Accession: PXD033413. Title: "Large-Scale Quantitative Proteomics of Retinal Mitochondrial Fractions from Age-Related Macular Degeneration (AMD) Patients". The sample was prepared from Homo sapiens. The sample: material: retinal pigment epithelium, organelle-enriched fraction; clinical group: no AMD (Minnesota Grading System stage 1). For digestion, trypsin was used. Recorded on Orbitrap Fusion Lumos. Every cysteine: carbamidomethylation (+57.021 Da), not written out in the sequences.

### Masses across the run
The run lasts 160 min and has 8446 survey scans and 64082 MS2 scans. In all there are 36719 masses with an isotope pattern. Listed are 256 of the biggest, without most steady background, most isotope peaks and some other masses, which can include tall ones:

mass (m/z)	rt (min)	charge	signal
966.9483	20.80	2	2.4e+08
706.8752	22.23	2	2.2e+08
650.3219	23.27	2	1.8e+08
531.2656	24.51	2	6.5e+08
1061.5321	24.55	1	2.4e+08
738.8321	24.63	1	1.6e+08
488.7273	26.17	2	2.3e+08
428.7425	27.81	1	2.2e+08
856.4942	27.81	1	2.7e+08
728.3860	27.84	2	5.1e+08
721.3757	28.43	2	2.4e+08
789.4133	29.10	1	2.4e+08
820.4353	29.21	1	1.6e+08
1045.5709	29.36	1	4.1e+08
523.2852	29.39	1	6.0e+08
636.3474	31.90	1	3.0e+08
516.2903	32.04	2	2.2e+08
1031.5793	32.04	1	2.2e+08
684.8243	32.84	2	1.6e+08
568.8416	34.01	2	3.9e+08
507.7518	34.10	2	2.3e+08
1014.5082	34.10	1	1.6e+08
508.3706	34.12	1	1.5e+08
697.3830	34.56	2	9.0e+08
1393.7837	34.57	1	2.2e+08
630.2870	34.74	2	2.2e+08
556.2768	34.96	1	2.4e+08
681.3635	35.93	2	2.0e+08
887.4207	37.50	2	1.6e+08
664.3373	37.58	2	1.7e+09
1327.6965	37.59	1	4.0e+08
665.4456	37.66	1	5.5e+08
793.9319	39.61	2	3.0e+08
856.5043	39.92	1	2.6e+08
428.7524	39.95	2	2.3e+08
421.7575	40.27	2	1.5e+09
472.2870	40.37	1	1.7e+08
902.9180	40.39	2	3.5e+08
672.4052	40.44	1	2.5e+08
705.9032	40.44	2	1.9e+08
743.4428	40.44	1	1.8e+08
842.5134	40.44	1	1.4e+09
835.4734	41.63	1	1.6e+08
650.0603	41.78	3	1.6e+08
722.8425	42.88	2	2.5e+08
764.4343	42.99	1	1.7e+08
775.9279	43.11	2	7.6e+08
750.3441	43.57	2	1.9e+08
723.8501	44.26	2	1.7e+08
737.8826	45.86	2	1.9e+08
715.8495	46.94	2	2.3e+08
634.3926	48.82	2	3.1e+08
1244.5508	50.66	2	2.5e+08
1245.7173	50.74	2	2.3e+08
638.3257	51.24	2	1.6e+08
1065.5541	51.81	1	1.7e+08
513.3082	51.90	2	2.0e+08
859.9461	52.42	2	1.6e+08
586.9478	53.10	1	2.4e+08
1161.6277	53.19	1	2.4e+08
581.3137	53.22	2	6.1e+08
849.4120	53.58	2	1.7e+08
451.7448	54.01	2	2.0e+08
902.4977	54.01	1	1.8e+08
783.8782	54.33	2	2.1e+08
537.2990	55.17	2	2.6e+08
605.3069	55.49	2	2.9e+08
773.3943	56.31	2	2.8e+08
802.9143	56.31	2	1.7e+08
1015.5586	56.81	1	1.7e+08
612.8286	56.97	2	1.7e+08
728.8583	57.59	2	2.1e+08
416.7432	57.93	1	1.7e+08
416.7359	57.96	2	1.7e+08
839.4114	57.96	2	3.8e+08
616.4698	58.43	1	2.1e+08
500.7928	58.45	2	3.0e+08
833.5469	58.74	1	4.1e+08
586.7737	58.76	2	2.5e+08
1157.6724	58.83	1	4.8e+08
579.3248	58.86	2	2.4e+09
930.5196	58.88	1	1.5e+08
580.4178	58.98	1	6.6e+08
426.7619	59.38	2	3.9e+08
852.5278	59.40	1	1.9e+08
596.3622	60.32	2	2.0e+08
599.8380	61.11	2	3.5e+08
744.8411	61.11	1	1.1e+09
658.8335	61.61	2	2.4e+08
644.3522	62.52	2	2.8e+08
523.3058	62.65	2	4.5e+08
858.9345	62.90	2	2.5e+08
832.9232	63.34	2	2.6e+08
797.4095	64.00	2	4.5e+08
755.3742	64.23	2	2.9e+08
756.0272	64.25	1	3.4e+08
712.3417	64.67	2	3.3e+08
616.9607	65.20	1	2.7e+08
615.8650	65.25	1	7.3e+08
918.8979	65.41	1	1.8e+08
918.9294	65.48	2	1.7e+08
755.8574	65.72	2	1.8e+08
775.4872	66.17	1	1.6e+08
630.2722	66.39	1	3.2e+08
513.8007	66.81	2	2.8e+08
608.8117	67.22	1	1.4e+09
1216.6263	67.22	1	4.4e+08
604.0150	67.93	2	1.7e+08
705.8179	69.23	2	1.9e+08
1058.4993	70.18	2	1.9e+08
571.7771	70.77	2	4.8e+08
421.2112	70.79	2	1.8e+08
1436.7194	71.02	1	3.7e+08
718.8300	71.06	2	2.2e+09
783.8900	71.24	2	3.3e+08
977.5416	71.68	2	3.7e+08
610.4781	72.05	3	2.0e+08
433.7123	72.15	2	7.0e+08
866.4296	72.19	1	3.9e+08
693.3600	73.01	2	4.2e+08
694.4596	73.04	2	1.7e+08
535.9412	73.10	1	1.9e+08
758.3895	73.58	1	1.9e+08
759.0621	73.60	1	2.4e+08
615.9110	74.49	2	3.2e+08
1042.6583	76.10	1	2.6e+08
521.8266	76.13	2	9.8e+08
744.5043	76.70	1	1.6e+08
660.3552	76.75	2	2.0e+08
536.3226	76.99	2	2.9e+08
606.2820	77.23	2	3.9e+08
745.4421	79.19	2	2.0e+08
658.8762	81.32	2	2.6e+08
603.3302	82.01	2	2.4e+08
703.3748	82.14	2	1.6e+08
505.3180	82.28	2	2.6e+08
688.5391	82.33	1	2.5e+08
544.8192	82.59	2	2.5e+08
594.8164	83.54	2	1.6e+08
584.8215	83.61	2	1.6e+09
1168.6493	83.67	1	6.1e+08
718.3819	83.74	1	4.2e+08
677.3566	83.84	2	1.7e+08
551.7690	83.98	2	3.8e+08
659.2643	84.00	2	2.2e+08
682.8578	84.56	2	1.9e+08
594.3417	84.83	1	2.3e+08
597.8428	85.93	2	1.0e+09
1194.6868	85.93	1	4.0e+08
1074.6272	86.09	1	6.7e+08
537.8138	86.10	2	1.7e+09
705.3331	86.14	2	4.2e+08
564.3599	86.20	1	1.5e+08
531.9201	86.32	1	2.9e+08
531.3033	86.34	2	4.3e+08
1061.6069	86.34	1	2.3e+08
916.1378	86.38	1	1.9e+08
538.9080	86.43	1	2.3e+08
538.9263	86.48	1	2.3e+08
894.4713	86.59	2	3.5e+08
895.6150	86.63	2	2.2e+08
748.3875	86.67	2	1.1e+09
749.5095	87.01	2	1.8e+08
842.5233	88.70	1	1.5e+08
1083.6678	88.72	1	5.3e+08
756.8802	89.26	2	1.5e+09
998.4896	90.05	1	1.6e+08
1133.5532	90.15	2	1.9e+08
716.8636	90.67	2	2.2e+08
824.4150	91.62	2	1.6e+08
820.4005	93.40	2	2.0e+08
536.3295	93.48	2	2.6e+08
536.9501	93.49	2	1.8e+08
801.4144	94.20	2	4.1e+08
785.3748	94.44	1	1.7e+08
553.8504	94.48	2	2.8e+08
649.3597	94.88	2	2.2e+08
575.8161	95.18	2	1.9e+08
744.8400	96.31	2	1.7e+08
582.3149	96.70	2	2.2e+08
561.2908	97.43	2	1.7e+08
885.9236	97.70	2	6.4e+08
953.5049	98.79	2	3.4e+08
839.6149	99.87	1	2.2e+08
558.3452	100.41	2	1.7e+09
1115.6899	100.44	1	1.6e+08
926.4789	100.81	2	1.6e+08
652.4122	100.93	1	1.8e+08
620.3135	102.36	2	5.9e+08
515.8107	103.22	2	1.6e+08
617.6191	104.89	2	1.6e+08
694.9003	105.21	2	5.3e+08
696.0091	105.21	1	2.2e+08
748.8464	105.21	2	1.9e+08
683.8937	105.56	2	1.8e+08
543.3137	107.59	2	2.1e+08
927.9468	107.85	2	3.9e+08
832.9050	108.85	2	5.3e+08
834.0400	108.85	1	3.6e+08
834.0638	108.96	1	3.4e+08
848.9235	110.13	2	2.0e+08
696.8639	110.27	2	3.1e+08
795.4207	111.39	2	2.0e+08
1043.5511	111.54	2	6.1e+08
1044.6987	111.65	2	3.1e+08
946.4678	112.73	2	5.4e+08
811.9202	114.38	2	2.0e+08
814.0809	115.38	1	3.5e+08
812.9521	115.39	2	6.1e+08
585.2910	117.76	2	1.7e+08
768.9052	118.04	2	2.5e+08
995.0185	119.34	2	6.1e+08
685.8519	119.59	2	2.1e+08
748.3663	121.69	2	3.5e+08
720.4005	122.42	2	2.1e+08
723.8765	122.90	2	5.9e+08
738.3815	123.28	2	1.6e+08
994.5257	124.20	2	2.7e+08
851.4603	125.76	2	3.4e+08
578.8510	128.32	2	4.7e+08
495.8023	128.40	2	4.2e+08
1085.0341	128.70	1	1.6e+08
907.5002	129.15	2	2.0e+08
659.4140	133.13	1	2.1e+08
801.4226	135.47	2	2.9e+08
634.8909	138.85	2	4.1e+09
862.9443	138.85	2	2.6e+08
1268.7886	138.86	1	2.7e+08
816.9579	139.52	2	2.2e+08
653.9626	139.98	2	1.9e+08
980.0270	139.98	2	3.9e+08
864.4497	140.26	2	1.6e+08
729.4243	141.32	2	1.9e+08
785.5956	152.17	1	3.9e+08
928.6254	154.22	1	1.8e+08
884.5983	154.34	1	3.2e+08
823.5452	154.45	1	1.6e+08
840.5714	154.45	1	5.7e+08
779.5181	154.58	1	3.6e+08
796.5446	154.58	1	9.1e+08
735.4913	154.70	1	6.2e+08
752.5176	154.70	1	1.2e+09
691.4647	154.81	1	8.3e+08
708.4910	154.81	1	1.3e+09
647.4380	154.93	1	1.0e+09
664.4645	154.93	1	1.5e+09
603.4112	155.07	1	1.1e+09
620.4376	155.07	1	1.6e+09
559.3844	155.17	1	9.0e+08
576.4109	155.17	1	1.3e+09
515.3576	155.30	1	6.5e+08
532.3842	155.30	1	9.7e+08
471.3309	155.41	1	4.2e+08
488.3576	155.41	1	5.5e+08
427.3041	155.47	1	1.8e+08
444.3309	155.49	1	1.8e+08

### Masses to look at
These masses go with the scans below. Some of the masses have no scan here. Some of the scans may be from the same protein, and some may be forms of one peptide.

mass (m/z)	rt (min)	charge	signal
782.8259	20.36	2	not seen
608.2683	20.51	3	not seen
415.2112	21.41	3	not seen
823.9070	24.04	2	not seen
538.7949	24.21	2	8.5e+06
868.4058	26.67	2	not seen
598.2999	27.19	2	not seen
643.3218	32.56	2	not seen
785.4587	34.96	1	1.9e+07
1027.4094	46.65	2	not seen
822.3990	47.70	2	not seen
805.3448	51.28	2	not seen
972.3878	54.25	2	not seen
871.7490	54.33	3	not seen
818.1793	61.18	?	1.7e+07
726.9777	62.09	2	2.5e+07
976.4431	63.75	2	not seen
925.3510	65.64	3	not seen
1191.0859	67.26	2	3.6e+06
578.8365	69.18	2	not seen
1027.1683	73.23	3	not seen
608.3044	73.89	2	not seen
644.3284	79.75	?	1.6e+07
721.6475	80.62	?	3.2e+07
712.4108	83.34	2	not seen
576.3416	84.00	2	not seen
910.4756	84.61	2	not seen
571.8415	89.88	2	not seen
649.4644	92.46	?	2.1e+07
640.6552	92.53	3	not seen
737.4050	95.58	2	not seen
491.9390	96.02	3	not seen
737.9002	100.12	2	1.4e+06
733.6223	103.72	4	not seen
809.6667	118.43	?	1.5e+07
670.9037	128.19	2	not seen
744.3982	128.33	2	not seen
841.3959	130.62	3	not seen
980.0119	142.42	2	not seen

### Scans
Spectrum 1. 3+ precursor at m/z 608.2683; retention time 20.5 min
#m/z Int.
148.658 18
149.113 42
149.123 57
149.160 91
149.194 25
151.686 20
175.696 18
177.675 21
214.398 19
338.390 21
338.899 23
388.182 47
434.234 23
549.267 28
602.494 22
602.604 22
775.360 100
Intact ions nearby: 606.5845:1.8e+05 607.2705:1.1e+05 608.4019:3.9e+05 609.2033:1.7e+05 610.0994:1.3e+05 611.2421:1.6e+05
Candidate: STGEKEEGETPEDTGTR
Assignment confidence: 60%
Peak assignments: y7 = 775.360; y7++ = 388.182; y5 = 549.267; y4 = 434.234; precursor-NH3+++ = 602.604

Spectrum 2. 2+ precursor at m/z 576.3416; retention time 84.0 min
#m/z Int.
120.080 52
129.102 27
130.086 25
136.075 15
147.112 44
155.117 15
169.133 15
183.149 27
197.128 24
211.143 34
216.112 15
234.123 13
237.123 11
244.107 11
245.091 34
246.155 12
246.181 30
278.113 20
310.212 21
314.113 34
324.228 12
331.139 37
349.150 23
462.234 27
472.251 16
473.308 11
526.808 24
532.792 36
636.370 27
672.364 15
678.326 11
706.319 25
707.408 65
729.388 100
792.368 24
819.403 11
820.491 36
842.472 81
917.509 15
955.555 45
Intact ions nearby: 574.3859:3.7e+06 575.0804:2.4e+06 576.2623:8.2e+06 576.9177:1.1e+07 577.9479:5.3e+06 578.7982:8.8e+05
Candidate: VPLIGSLPEAR
Assignment confidence: 99%
Peak assignments: y7 = 729.388; y8 = 842.472; y9 = 955.555; b2 = 197.128; y10++ = 526.808; b3 = 310.212; y4 = 472.251; a2 = 169.133; y6 = 672.364; internal PLI = 324.228; y2 = 246.155

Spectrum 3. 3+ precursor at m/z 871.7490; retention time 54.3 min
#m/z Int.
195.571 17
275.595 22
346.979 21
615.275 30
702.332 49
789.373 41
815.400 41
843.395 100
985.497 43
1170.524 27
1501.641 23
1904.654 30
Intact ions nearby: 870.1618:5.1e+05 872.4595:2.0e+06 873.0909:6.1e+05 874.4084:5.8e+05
Candidate: RDDGQASIPTEISGNSPVSPNTQDK
Assignment confidence: 60%
Peak assignments: b8 = 843.395; y6 = 702.332; y9 = 985.497; y7 = 789.373; a8 = 815.400; b11 = 1170.524

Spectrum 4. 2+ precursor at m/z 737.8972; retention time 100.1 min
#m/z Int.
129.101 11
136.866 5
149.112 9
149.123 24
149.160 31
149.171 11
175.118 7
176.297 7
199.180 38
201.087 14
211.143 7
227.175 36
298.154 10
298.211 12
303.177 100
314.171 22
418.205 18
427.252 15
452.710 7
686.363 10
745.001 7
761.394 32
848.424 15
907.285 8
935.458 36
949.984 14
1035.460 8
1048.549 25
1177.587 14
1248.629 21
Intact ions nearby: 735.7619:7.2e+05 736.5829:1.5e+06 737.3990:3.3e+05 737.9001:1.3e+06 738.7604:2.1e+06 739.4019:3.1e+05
Candidate: LLAELSSPFVN[Deamidated]QR
Assignment confidence: 98%
Peak assignments: y2 = 303.177; a2 = 199.180; y8 = 935.458; b2 = 227.175; y6 = 761.394; y9 = 1048.549; internal LAE = 314.171; y11 = 1248.629; y3 = 418.205; y7 = 848.424; b4 = 427.252; internal AE = 201.087; y10 = 1177.587; b3 = 298.211; y1 = 175.118

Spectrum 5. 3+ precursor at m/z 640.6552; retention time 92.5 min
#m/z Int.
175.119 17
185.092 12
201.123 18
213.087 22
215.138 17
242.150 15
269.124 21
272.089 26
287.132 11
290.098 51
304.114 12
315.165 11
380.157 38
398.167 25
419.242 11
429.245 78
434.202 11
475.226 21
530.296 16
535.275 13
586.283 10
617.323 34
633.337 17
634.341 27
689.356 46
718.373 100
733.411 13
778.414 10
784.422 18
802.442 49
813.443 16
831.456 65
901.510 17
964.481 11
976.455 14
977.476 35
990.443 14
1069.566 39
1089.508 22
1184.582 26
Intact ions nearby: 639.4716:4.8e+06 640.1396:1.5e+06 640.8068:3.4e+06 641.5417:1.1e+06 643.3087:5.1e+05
Candidate: SSDITSDLGNVLTSTPNAK
Assignment confidence: 90%
Peak assignments: y7 = 718.373; y4 = 429.245; y8 = 831.456; b3 = 290.098; y6 = 617.323; b12-H2O = 1184.582; b3-H2O = 272.089; b11 = 1089.508; y2-NH3 = 201.123; internal IT = 215.138; y5 = 530.296; y8-H2O = 813.443; b10 = 990.443; internal TSD = 304.114; y3-NH3 = 315.165

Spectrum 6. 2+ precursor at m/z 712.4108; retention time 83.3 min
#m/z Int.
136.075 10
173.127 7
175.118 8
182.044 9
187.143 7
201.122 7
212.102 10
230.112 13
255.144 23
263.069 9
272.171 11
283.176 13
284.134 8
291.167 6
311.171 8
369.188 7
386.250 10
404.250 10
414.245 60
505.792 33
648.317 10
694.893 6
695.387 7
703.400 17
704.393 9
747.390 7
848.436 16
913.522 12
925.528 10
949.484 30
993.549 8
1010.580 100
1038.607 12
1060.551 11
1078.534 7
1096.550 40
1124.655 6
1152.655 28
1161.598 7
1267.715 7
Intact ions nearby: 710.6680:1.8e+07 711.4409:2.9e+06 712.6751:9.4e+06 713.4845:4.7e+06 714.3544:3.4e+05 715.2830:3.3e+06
Candidate: LSGRPPLGFLNPR
Assignment confidence: 99%
Peak assignments: y9 = 1010.580; b4 = 414.245; y9++ = 505.792; b11 = 1152.655; y2-NH3 = 255.144; y6 = 703.400; y8 = 913.522; b10 = 1038.607; y2 = 272.171; internal NP = 212.102; b9 = 925.528; a4 = 386.250; y1 = 175.118; y9-NH3 = 993.549; y3-NH3 = 369.188; b2 = 201.122; a2 = 173.127; a11 = 1124.655

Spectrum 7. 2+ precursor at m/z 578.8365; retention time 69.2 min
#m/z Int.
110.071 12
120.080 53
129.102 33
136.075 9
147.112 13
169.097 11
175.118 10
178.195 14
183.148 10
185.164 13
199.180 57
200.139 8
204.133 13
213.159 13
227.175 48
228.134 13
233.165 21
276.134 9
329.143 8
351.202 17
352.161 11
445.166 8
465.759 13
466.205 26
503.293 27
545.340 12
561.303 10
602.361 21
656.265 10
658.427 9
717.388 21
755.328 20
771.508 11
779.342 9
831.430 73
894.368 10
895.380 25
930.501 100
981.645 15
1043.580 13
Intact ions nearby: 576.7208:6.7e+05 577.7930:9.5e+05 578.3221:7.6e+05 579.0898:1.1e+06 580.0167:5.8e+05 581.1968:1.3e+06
Candidate: ILVNDVLQSR
Assignment confidence: 99%
Peak assignments: y8 = 930.501; y7 = 831.430; a2 = 199.180; b2 = 227.175; y4 = 503.293; y6 = 717.388; y5 = 602.361; internal LV = 213.159; internal LV-CO = 185.164; y8++ = 465.759; y9 = 1043.580; y1 = 175.118; internal VND = 329.143

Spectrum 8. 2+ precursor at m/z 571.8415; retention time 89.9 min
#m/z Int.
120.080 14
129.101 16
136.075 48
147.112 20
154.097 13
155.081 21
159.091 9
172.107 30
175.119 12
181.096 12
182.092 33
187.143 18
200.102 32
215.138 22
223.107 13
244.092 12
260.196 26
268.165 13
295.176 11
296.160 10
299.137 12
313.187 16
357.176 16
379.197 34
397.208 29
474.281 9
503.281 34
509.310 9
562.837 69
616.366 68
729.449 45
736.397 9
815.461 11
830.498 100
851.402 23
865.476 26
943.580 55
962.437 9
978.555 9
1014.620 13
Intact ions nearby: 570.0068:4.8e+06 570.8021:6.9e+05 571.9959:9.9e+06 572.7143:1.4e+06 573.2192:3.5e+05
Candidate: QAIRFQ[Ammonia-loss]KIR
Assignment confidence: 30%
Peak assignments: y6 = 830.498; precursor-H2O++ = 562.837; y7 = 943.580; b2-H2O = 182.092; b2 = 200.102; a2 = 172.107; b3 = 313.187; imm. F = 120.080; y8 = 1014.620; y1 = 175.119; b3-H2O = 295.176; b3-NH3 = 296.160

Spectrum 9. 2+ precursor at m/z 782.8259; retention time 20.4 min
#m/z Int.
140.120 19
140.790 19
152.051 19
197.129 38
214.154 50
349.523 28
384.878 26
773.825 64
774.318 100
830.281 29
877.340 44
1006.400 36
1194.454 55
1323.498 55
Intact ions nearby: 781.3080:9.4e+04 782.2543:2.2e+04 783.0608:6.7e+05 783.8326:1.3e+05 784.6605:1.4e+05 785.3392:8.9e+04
Candidate: QIESTETSCHGCR
Assignment confidence: 90%
Peak assignments: precursor-NH3++ = 774.318; precursor-H2O++ = 773.825; y11 = 1323.498; y10 = 1194.454; a2 = 214.154; y7 = 877.340; y8 = 1006.400

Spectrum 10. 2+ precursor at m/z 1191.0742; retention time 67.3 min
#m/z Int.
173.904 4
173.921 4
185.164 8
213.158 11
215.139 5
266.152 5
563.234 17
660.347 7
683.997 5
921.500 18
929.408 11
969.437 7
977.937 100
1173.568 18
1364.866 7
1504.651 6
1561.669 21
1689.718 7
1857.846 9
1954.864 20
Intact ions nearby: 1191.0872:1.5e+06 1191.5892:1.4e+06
Candidate: LVLTPPAGAGPSGETGAAGVDGGCGGR
Assignment confidence: 90%
Peak assignments: y23++ = 977.937; y18 = 1561.669; y23 = 1954.864; y6 = 563.234; y22++ = 929.408; b2 = 213.158; a2 = 185.164; y20 = 1689.718; y23-NH3++ = 969.437; y17 = 1504.651; internal PPA = 266.152; internal LT = 215.139

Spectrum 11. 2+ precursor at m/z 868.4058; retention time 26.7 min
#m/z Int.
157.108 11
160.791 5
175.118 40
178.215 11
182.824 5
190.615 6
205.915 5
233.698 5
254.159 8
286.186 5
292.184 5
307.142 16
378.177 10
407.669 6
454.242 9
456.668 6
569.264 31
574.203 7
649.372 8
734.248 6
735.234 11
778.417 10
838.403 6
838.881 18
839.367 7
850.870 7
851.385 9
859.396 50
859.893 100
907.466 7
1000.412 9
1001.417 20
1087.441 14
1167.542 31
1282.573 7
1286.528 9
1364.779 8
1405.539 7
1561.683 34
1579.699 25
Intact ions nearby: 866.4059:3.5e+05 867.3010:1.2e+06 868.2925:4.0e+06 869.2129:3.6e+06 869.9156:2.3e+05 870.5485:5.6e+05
Candidate: RPAEDMEEEQAFKR
Assignment confidence: 99%
Peak assignments: precursor-NH3++ = 859.893; precursor-H2O++ = 859.396; y1 = 175.118; b13 = 1561.683; y9 = 1167.542; b5 = 569.264; y13 = 1579.699; b9 = 1087.441; y1-H2O = 157.108; y6 = 778.417; b4 = 454.242; b11 = 1286.528; b2 = 254.159; y5 = 649.372; y10 = 1282.573; y7 = 907.466; y2-NH3 = 286.186

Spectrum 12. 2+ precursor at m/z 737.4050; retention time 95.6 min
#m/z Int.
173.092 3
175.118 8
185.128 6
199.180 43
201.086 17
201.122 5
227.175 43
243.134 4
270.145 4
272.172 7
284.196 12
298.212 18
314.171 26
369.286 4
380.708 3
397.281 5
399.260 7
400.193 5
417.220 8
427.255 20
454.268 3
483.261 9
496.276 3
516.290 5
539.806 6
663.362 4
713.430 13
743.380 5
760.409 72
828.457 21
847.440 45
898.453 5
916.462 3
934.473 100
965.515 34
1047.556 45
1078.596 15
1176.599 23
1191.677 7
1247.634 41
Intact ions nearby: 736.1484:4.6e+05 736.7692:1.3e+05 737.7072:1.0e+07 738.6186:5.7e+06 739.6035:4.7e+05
Relative to scan 4, the neutral mass is about 0.98 Da lighter. The peaks in common include scan 4's b2, b3, b4 and y1. Shifted by that mass: scan 4's y3 to 417.220, y6 to 760.409, y7 to 847.440, y8 to 934.473, y9 to 1047.556.
Candidate: LLAELSSPFVNQR
Assignment confidence: 99%
Peak assignments: y8 = 934.473; y6 = 760.409; y9 = 1047.556; y7 = 847.440; a2 = 199.180; b2 = 227.175; y11 = 1247.634; internal LAE = 314.171; y10 = 1176.599; b4 = 427.255; b3 = 298.212; internal AE = 201.086; y3 = 417.220; y1 = 175.118; a4 = 399.260; internal LA = 185.128; y6-NH3 = 743.380; internal LS = 201.122; y3-NH3 = 400.193; y4 = 516.290; y5 = 663.362; internal EL = 243.134; y8-H2O = 916.462; internal AE-CO = 173.092; y6++ = 380.708
Looks chimeric with: LGLLLHDSIQIPR/2 at m/z 737.94, with y2 = 272.172; b3 = 284.196; b4 = 397.281; y6 = 713.430; y7 = 828.457; y8 = 965.515; y9 = 1078.596; y10 = 1191.677

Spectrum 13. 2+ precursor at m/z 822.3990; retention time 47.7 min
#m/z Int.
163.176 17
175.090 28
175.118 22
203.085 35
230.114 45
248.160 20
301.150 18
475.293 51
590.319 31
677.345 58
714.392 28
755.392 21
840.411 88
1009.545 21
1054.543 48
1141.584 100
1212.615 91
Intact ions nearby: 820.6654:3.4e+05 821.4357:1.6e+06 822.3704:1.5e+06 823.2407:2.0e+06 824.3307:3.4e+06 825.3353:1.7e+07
Candidate: MATQASTLYSN[Deamidated]NITK
Assignment confidence: 75%
Alternatives: MATQASTLYSNN[Deamidated]ITK (confidence 20%)
Peak assignments (top candidate): y10 = 1141.584; y11 = 1212.615; y7 = 840.411; y6 = 677.345; y4 = 475.293; y9 = 1054.543; internal TQ = 230.114; b2 = 203.085; y5 = 590.319; a2 = 175.090; y2 = 248.160; internal ATQ = 301.150

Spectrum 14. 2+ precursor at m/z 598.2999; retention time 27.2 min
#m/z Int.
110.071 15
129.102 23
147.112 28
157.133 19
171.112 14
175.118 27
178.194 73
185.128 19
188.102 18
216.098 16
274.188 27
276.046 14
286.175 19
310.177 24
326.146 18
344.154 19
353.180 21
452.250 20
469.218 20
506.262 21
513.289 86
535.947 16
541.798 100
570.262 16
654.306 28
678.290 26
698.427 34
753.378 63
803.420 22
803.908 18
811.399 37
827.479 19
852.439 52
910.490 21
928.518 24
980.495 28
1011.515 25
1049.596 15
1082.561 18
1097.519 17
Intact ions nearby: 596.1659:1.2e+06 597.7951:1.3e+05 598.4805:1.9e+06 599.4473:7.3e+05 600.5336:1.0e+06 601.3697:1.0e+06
Candidate: NTQVVSDAAYK
Assignment confidence: 99%
Peak assignments: y7 = 753.378; y8 = 852.439; y6 = 654.306; y1 = 147.112; y9 = 980.495; y2 = 310.177; y1-H2O = 129.102; y4 = 452.250; b3 = 344.154; internal VVS = 286.175; a2 = 188.102; b3-H2O = 326.146; b2 = 216.098

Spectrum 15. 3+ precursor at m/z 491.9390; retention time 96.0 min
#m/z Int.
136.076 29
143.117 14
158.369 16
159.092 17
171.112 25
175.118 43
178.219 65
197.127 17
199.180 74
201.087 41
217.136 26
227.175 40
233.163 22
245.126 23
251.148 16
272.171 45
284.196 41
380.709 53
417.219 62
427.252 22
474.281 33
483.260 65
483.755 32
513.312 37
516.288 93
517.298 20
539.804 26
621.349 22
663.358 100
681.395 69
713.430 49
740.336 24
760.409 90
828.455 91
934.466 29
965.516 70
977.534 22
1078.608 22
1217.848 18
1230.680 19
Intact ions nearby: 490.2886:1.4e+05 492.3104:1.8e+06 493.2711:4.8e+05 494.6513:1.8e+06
The same neutral mass as scan 12, at another charge and at about the same time. Recurring here: scan 12's b4, y1, y3, y4, y5, y6, y6++ and y8.
Candidate: LLAELSSPFVNQR
Assignment confidence: 99%
Peak assignments: y5 = 663.358; y4 = 516.288; y6 = 760.409; a2 = 199.180; y3 = 417.219; y6++ = 380.709; y1 = 175.118; b2 = 227.175; y8 = 934.466; b4 = 427.252
Looks chimeric with: LGLLLHDSIQIPR/3 at m/z 492.30, with b2 = 171.112; y2 = 272.171; b3 = 284.196; y4 = 513.312; y6 = 713.430; y7 = 828.455; y8 = 965.516

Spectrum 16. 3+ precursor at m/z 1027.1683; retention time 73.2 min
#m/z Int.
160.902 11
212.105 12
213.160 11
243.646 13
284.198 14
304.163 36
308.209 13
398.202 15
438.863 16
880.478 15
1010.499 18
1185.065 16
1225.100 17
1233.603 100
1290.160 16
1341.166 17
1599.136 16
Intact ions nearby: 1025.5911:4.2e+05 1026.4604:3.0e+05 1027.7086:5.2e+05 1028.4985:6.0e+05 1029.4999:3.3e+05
Candidate: TPNSTLPPAGRPSEEPEPDYEAIQTLNR
Assignment confidence: 60%
Peak assignments: y22++ = 1233.603; b23++ = 1225.100; y21++ = 1185.065; y23++ = 1290.160; internal PN = 212.105

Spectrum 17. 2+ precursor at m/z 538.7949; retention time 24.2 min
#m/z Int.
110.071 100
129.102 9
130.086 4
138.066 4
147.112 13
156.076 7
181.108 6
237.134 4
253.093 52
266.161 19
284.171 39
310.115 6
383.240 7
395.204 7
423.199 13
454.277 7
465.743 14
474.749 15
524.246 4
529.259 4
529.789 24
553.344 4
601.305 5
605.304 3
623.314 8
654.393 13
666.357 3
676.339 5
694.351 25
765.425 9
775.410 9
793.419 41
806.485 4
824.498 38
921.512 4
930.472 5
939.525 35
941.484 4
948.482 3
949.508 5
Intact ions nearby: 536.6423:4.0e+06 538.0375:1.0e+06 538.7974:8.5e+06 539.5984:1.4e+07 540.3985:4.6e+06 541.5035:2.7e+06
Candidate: HDGITVAVHK
Assignment confidence: 99%
Peak assignments: imm. H = 110.071; b2 = 253.093; b8 = 793.419; y2 = 284.171; y8 = 824.498; y9 = 939.525; b7 = 694.351; precursor-H2O++ = 529.789; y2-H2O = 266.161; b9++ = 465.743; y6 = 654.393; b4 = 423.199; y1 = 147.112; y1-H2O = 129.102; b8-H2O = 775.410; a8 = 765.425; b6 = 623.314; y3 = 383.240; a4 = 395.204; y4 = 454.277; b3 = 310.115; b7-H2O = 676.339; b9 = 930.472; y1-NH3 = 130.086; y9-H2O = 921.512; internal VH = 237.134; y8-H2O = 806.485; b5 = 524.246; y5 = 553.344; b6-H2O = 605.304; a7 = 666.357

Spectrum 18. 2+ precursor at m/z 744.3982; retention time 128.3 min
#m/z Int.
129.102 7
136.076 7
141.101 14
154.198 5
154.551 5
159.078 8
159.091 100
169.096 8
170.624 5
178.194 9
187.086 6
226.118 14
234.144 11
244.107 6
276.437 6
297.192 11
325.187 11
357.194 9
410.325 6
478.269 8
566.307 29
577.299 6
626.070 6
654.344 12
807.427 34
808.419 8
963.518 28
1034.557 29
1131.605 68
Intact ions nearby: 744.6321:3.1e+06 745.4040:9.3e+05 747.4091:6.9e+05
Candidate: LGWPAGVTLDMISK
Assignment confidence: 90%
Peak assignments: imm. W = 159.091; y11 = 1131.605; y7 = 807.427; y10 = 1034.557; y11++ = 566.307; y9 = 963.518; internal PAG = 226.118; internal PA-CO = 141.101; y2 = 234.144; internal PAGV = 325.187; b3 = 357.194; internal PA = 169.096; y4 = 478.269; y1-H2O = 129.102; internal GW = 244.107

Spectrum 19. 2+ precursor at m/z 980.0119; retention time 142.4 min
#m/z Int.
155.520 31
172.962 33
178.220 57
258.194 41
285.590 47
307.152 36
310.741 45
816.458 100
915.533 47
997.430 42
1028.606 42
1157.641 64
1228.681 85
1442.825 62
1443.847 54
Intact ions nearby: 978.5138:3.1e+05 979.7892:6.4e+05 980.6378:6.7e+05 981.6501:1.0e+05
Candidate: ACADVTLAELVSGLEVVGR
Assignment confidence: 90%
Peak assignments: y8 = 816.458; y12 = 1228.681; y11 = 1157.641; y14 = 1442.825; y9 = 915.533; y10 = 1028.606

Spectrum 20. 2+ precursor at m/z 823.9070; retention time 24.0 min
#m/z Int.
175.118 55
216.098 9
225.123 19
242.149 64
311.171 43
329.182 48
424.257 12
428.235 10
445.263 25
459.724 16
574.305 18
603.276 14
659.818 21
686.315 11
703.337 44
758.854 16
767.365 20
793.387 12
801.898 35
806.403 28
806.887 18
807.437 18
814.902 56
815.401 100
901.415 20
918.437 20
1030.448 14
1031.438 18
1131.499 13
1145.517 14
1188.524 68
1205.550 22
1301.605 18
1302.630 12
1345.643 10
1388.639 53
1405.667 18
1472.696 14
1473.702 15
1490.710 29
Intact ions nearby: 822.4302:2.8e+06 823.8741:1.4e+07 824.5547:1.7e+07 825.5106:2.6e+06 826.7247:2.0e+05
Candidate: LQSIGTENTEENRR
Assignment confidence: 99%
Peak assignments: precursor-NH3++ = 815.401; y10-NH3 = 1188.524; b2 = 242.149; precursor-H2O++ = 814.902; y1 = 175.118; y12-NH3 = 1388.639; b3 = 329.182; b3-H2O = 311.171; y3 = 445.263; y10 = 1205.550; y11++ = 659.818; y7 = 918.437; y13++ = 767.365; y7-NH3 = 901.415; b2-NH3 = 225.123; y4 = 574.305; y12 = 1405.667; y11-NH3 = 1301.605; y7++ = 459.724; y13-NH3++ = 758.854; b13 M+1 = 1473.702; y10++ = 603.276; y8-NH3 = 1030.448; b13 = 1472.696; y9-NH3 = 1131.499; b4-H2O = 424.257; y5-NH3 = 686.315; y3-NH3 = 428.235; internal QS = 216.098

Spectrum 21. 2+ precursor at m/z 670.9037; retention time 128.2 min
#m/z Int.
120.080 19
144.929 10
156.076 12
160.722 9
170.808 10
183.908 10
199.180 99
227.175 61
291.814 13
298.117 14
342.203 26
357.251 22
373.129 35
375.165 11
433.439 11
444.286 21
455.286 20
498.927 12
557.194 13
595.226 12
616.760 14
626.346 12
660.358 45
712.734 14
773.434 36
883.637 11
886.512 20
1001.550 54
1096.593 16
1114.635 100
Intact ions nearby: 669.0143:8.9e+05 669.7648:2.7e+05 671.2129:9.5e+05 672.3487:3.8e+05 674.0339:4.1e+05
Candidate: IILDLISESPIK
Assignment confidence: 99%
Peak assignments: y10 = 1114.635; a2 = 199.180; b2 = 227.175; y9 = 1001.550; y6 = 660.358; y7 = 773.434; internal ILD = 342.203; y3 = 357.251; y4 = 444.286; y8 = 886.512; b4 = 455.286

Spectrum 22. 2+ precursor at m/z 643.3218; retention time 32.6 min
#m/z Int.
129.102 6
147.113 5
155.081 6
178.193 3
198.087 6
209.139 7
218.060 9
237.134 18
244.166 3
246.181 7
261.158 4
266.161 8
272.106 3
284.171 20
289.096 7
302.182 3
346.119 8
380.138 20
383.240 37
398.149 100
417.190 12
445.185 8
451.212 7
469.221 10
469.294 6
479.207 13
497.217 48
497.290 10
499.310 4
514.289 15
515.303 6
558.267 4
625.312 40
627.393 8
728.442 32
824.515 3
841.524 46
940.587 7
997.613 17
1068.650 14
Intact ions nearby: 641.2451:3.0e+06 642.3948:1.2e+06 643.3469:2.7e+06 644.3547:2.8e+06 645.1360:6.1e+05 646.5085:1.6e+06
Candidate: KCKPEEMHVK
Assignment confidence: 90%
Peak assignments: b5-H2O = 625.312; y3 = 383.240; b4 = 514.289; y2 = 246.181; y1-H2O = 129.102; y1 = 147.113; b2-NH3 = 272.106

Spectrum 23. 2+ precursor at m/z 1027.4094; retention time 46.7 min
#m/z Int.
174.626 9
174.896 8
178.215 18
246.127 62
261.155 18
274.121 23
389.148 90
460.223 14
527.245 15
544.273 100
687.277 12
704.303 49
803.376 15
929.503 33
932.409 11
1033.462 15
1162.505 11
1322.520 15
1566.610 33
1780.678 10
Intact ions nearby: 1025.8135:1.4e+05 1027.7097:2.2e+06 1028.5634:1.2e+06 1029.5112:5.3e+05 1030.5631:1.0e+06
Candidate: CLDVDECETEVCPGENK
Assignment confidence: 99%
Peak assignments: y5 = 544.273; b3 = 389.148; a2 = 246.127; y6 = 704.303; y13 = 1566.610; b2 = 274.121; y2 = 261.155; y11 = 1322.520; y7 = 803.376; y9 = 1033.462; y5-NH3 = 527.245; y6-NH3 = 687.277; y10 = 1162.505; y8 = 932.409; y15 = 1780.678

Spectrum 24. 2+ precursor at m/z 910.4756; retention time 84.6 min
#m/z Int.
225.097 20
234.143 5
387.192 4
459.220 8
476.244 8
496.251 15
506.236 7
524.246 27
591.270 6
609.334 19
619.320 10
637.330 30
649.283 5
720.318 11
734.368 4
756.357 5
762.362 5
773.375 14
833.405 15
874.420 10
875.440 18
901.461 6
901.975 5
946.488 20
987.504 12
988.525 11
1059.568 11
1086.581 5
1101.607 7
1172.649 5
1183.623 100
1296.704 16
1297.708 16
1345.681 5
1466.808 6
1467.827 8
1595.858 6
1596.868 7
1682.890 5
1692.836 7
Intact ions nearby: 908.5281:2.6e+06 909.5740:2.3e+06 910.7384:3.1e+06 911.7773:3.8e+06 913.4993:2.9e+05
Candidate: HSEGLLPVITPMAGNQR
Assignment confidence: 99%
Peak assignments: y11 = 1183.623; b6 = 637.330; b5 = 524.246; b2 = 225.097; a6 = 609.334; y12 M+1 = 1297.708; y12 = 1296.704; a5 = 496.251; y7 = 773.375; y9 = 987.504; b6-H2O = 619.320; y8 = 874.420; y15 M+1 = 1596.868; b5-H2O = 506.236; y15 = 1595.858; y14 = 1466.808; y16 = 1682.890; y10 = 1086.581
Looks chimeric with: KFEEDLLLLEDQNSK/2 at m/z 910.96, with y2 = 234.143; y4 = 476.244; y5 = 591.270; b5 = 649.283; y6 = 720.318; b6 = 762.362; y7 = 833.405; y8 = 946.488; y9 = 1059.568; y10 = 1172.649; b11 = 1345.681; y14 = 1692.836

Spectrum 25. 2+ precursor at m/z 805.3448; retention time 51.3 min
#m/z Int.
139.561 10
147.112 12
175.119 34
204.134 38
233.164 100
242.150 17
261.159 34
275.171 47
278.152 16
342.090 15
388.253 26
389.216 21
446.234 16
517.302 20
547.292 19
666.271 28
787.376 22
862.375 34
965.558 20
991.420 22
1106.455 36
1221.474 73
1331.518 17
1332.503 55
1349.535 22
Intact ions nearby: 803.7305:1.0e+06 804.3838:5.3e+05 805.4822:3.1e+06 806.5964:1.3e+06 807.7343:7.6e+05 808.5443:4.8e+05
Candidate: FLQDDEDDDELAGK
Assignment confidence: 99%
Peak assignments: a2 = 233.164; y11 = 1221.474; y12-NH3 = 1332.503; y3 = 275.171; y2 = 204.134; y10 = 1106.455; b2 = 261.159; y8 = 862.375; y12-H2O++ = 666.271; y4 = 388.253; y12 = 1349.535; y9 = 991.420; b3 = 389.216; y5 = 517.302; internal LQ = 242.150; y12-H2O = 1331.518; y1 = 147.112

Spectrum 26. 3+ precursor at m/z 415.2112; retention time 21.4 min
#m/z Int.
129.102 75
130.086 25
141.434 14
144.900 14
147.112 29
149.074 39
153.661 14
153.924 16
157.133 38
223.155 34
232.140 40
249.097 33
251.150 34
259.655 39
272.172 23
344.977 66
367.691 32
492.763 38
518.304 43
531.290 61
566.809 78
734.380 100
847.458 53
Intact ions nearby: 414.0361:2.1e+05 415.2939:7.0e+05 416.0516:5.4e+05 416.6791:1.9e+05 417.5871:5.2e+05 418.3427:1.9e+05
Candidate: MQHLSEGTKGR
Assignment confidence: 99%
Peak assignments: y7 = 734.380; y8 = 847.458; y5 = 518.304; y2 = 232.140; y5++ = 259.655; y9++ = 492.763; y7++ = 367.691

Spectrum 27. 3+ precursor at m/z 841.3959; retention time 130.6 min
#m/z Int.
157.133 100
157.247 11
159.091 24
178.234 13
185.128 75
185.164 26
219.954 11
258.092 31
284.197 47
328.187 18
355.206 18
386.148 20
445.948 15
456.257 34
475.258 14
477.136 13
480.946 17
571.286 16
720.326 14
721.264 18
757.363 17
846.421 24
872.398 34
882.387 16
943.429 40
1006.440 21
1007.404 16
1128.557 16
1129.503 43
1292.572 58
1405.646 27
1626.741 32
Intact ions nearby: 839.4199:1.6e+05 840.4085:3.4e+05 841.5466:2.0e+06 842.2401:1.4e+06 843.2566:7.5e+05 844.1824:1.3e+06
Candidate: AIVLDPCQGYLYWADWDTHAK
Assignment confidence: 99%
Peak assignments: a2 = 157.133; b2 = 185.128; y10 = 1292.572; b3 = 284.197; y9 = 1129.503; y8 = 943.429; y7 = 872.398; y4 = 456.257; internal PC = 258.092; y11 = 1405.646; imm. W = 159.091; internal PCQ = 386.148; internal VLD = 328.187; y3 = 355.206; y6 = 757.363; y5 = 571.286

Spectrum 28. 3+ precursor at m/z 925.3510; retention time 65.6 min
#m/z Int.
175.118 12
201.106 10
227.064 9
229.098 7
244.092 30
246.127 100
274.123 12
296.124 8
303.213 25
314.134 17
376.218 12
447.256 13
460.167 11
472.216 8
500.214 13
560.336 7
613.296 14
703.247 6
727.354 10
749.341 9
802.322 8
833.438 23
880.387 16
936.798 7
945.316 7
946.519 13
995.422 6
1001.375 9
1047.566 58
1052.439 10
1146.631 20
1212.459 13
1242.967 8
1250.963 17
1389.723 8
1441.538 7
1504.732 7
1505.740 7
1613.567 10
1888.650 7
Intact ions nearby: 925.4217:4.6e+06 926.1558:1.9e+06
Candidate: CIPSEWICDGDNDCGDMSDEDKR
Assignment confidence: 99%
Peak assignments: a2 = 246.127; y2 = 303.213; y21++ = 1250.963; internal PSE = 314.134; y7 = 880.387; internal PSEWI = 613.296; internal PSEW = 500.214; y10 = 1212.459; b2 = 274.123; y1 = 175.118; y9 = 1052.439; y14 = 1613.567; y6 = 749.341; y17++ = 1001.375; internal PSE-H2O = 296.124; y12 = 1441.538; y16 = 1888.650; y8 = 995.422
Looks chimeric with: DQTDDQVTIDSALATQK/2 at m/z 924.94, with b2 = 244.092; y3 = 376.218; y4 = 447.256; b4 = 460.167; b7 = 802.322; y8 = 833.438; y9 = 946.519; y10 = 1047.566; y13 = 1389.723

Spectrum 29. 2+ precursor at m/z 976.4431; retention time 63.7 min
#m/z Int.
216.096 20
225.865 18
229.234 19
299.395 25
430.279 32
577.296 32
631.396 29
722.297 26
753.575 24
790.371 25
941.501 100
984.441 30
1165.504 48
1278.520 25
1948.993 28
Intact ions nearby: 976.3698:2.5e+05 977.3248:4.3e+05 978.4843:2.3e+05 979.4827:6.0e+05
Candidate: SQLTEDLGGTLDYCHSR
Assignment confidence: 60%
Peak assignments: y10 = 1165.504; y5 = 722.297; b2 = 216.096

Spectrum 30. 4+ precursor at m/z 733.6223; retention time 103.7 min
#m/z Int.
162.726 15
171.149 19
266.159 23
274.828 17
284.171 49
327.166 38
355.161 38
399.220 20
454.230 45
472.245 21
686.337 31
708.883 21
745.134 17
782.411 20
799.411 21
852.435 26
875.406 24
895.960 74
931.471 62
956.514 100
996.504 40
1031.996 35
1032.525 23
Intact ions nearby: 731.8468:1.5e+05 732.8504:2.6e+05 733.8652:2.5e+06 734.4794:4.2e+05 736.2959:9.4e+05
Candidate: EGSVVVDLAAEAGGNFETTKPGELYIHK
Assignment confidence: 90%
Peak assignments: y8 = 956.514; y16++ = 895.960; y17++ = 931.471; y2 = 284.171; b5-H2O = 454.230; b4-H2O = 355.161; b7 = 686.337; b9-H2O = 852.435; y2-H2O = 266.159; b8 = 799.411; b5 = 472.245; internal VDLA = 399.220

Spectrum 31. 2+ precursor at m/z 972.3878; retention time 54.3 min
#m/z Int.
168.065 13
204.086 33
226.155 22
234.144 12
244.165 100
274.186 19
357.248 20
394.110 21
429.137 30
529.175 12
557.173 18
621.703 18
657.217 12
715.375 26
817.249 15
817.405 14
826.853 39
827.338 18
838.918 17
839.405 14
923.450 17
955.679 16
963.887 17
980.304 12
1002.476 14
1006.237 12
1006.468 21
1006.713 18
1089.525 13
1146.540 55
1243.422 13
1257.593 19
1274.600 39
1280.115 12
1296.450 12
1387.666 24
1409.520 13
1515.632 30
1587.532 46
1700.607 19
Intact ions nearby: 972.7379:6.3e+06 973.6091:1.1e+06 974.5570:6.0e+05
Candidate: CMHGGNCYFDETDLPK
Assignment confidence: 99%
Peak assignments: y2 = 244.165; b13 = 1587.532; y14++ = 826.853; b3 = 429.137; y13 = 1515.632; y2-H2O = 226.155; y3 = 357.248; b14 = 1700.607; b10++ = 621.703; precursor-NH3++ = 963.887; b7 = 817.249; b6 = 657.217; b8 = 980.304

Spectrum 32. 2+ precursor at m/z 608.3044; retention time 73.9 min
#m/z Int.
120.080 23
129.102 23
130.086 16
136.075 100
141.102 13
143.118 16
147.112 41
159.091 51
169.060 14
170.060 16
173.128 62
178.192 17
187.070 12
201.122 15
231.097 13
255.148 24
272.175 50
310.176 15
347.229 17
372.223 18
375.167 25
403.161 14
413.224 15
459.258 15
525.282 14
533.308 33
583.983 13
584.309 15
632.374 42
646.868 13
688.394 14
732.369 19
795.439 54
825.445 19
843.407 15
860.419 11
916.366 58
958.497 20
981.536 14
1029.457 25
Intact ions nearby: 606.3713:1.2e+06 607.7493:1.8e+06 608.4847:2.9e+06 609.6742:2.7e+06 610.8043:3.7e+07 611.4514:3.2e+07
Candidate: EGAYYVWTVK
Assignment confidence: 99%
Peak assignments: imm. Y = 136.075; internal TV-CO = 173.128; y6 = 795.439; imm. W = 159.091; y5 = 632.374; y1 = 147.112; y4 = 533.308; y1-H2O = 129.102; y7 = 958.497; y3 = 347.229; y1-NH3 = 130.086; internal TV = 201.122; b2-H2O = 169.060; b4-H2O = 403.161; b2 = 187.070

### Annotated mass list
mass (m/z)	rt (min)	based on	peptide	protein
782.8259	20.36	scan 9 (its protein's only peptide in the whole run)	QIESTETSCHGCR	RNF114 (rests on one peptide)
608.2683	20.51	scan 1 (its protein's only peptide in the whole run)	STGEKEEGETPEDTGTR (uncertain)	ADRA2B, if the peptide is right (rests on one peptide)
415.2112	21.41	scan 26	MQHLSEGTKGR	ACBD5
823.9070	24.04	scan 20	LQSIGTENTEENRR	ALDOA
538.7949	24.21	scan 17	HDGITVAVHK	LAMTOR5
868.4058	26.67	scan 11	RPAEDMEEEQAFKR	HNRNPK
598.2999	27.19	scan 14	NTQVVSDAAYK	NEBL (or a close relative)
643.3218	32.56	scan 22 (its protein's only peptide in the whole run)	KCKPEEMHVK	DEFB126 (rests on one peptide)
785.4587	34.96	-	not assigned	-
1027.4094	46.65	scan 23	CLDVDECETEVCPGENK	CRELD1
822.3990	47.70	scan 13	MATQASTLYSN[Deamidated]NITK (site uncertain)	NNT
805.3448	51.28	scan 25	FLQDDEDDDELAGK	WFS1
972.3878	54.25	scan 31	CMHGGNCYFDETDLPK	LRP2
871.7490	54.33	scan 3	RDDGQASIPTEISGNSPVSPNTQDK (uncertain)	BLTP1, if the peptide is right
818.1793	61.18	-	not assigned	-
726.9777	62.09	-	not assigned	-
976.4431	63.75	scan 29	SQLTEDLGGTLDYCHSR (uncertain)	MCF2L, if the peptide is right
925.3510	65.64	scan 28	CIPSEWICDGDNDCGDMSDEDKR	LRP2
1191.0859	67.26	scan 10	LVLTPPAGAGPSGETGAAGVDGGCGGR	LIPE
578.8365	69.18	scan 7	ILVNDVLQSR	TLCD2
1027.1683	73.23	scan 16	TPNSTLPPAGRPSEEPEPDYEAIQTLNR (uncertain)	PAG1, if the peptide is right
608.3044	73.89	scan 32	EGAYYVWTVK	SPATA20
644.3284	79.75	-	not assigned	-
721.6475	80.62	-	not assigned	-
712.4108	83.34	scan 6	LSGRPPLGFLNPR	TPP1
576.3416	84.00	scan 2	VPLIGSLPEAR	QPCTL
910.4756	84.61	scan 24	HSEGLLPVITPMAGNQR	SLC38A3
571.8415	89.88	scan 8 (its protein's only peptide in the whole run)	QAIRFQ[Ammonia-loss]KIR (only a guess)	NGRN, if the peptide is right (rests on one peptide)
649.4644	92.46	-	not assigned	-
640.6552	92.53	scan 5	SSDITSDLGNVLTSTPNAK	a variant or close relative of ACBD5
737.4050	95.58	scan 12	LLAELSSPFVNQR	TLCD4
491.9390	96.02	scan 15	LLAELSSPFVNQR	TLCD4
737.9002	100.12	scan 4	LLAELSSPFVN[Deamidated]QR	TLCD4
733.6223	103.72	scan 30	EGSVVVDLAAEAGGNFETTKPGELYIHK	NNT
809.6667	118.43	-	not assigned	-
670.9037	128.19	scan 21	IILDLISESPIK	HNRNPK
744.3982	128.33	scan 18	LGWPAGVTLDMISK	LRP2
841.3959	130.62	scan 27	AIVLDPCQGYLYWADWDTHAK	LRP2
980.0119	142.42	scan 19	ACADVTLAELVSGLEVVGR	GNB3

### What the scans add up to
- Scans 5 and 26: 2 peptides of Acyl-CoA-binding domain-containing protein 5 (ACBD5, Q5T8D3) or of its close relatives.
- Scans 11 and 21: 2 peptides of Heterogeneous nuclear ribonucleoprotein K (HNRNPK, P61978). These scans cover residues 22-35 and 208-219 of its 463 residues.
- Scans 13 and 30: 2 peptides of NAD(P) transhydrogenase, mitochondrial (NNT, Q13423). These scans cover residues 339-366 and 380-394 of its 1086 residues.
- Scans 18, 27, 28 and 31: 4 peptides of Low-density lipoprotein receptor-related protein 2 (LRP2, P98164). These scans cover residues 556-569, 2511-2531, 2918-2940 and 4383-4398 of its 4655 residues.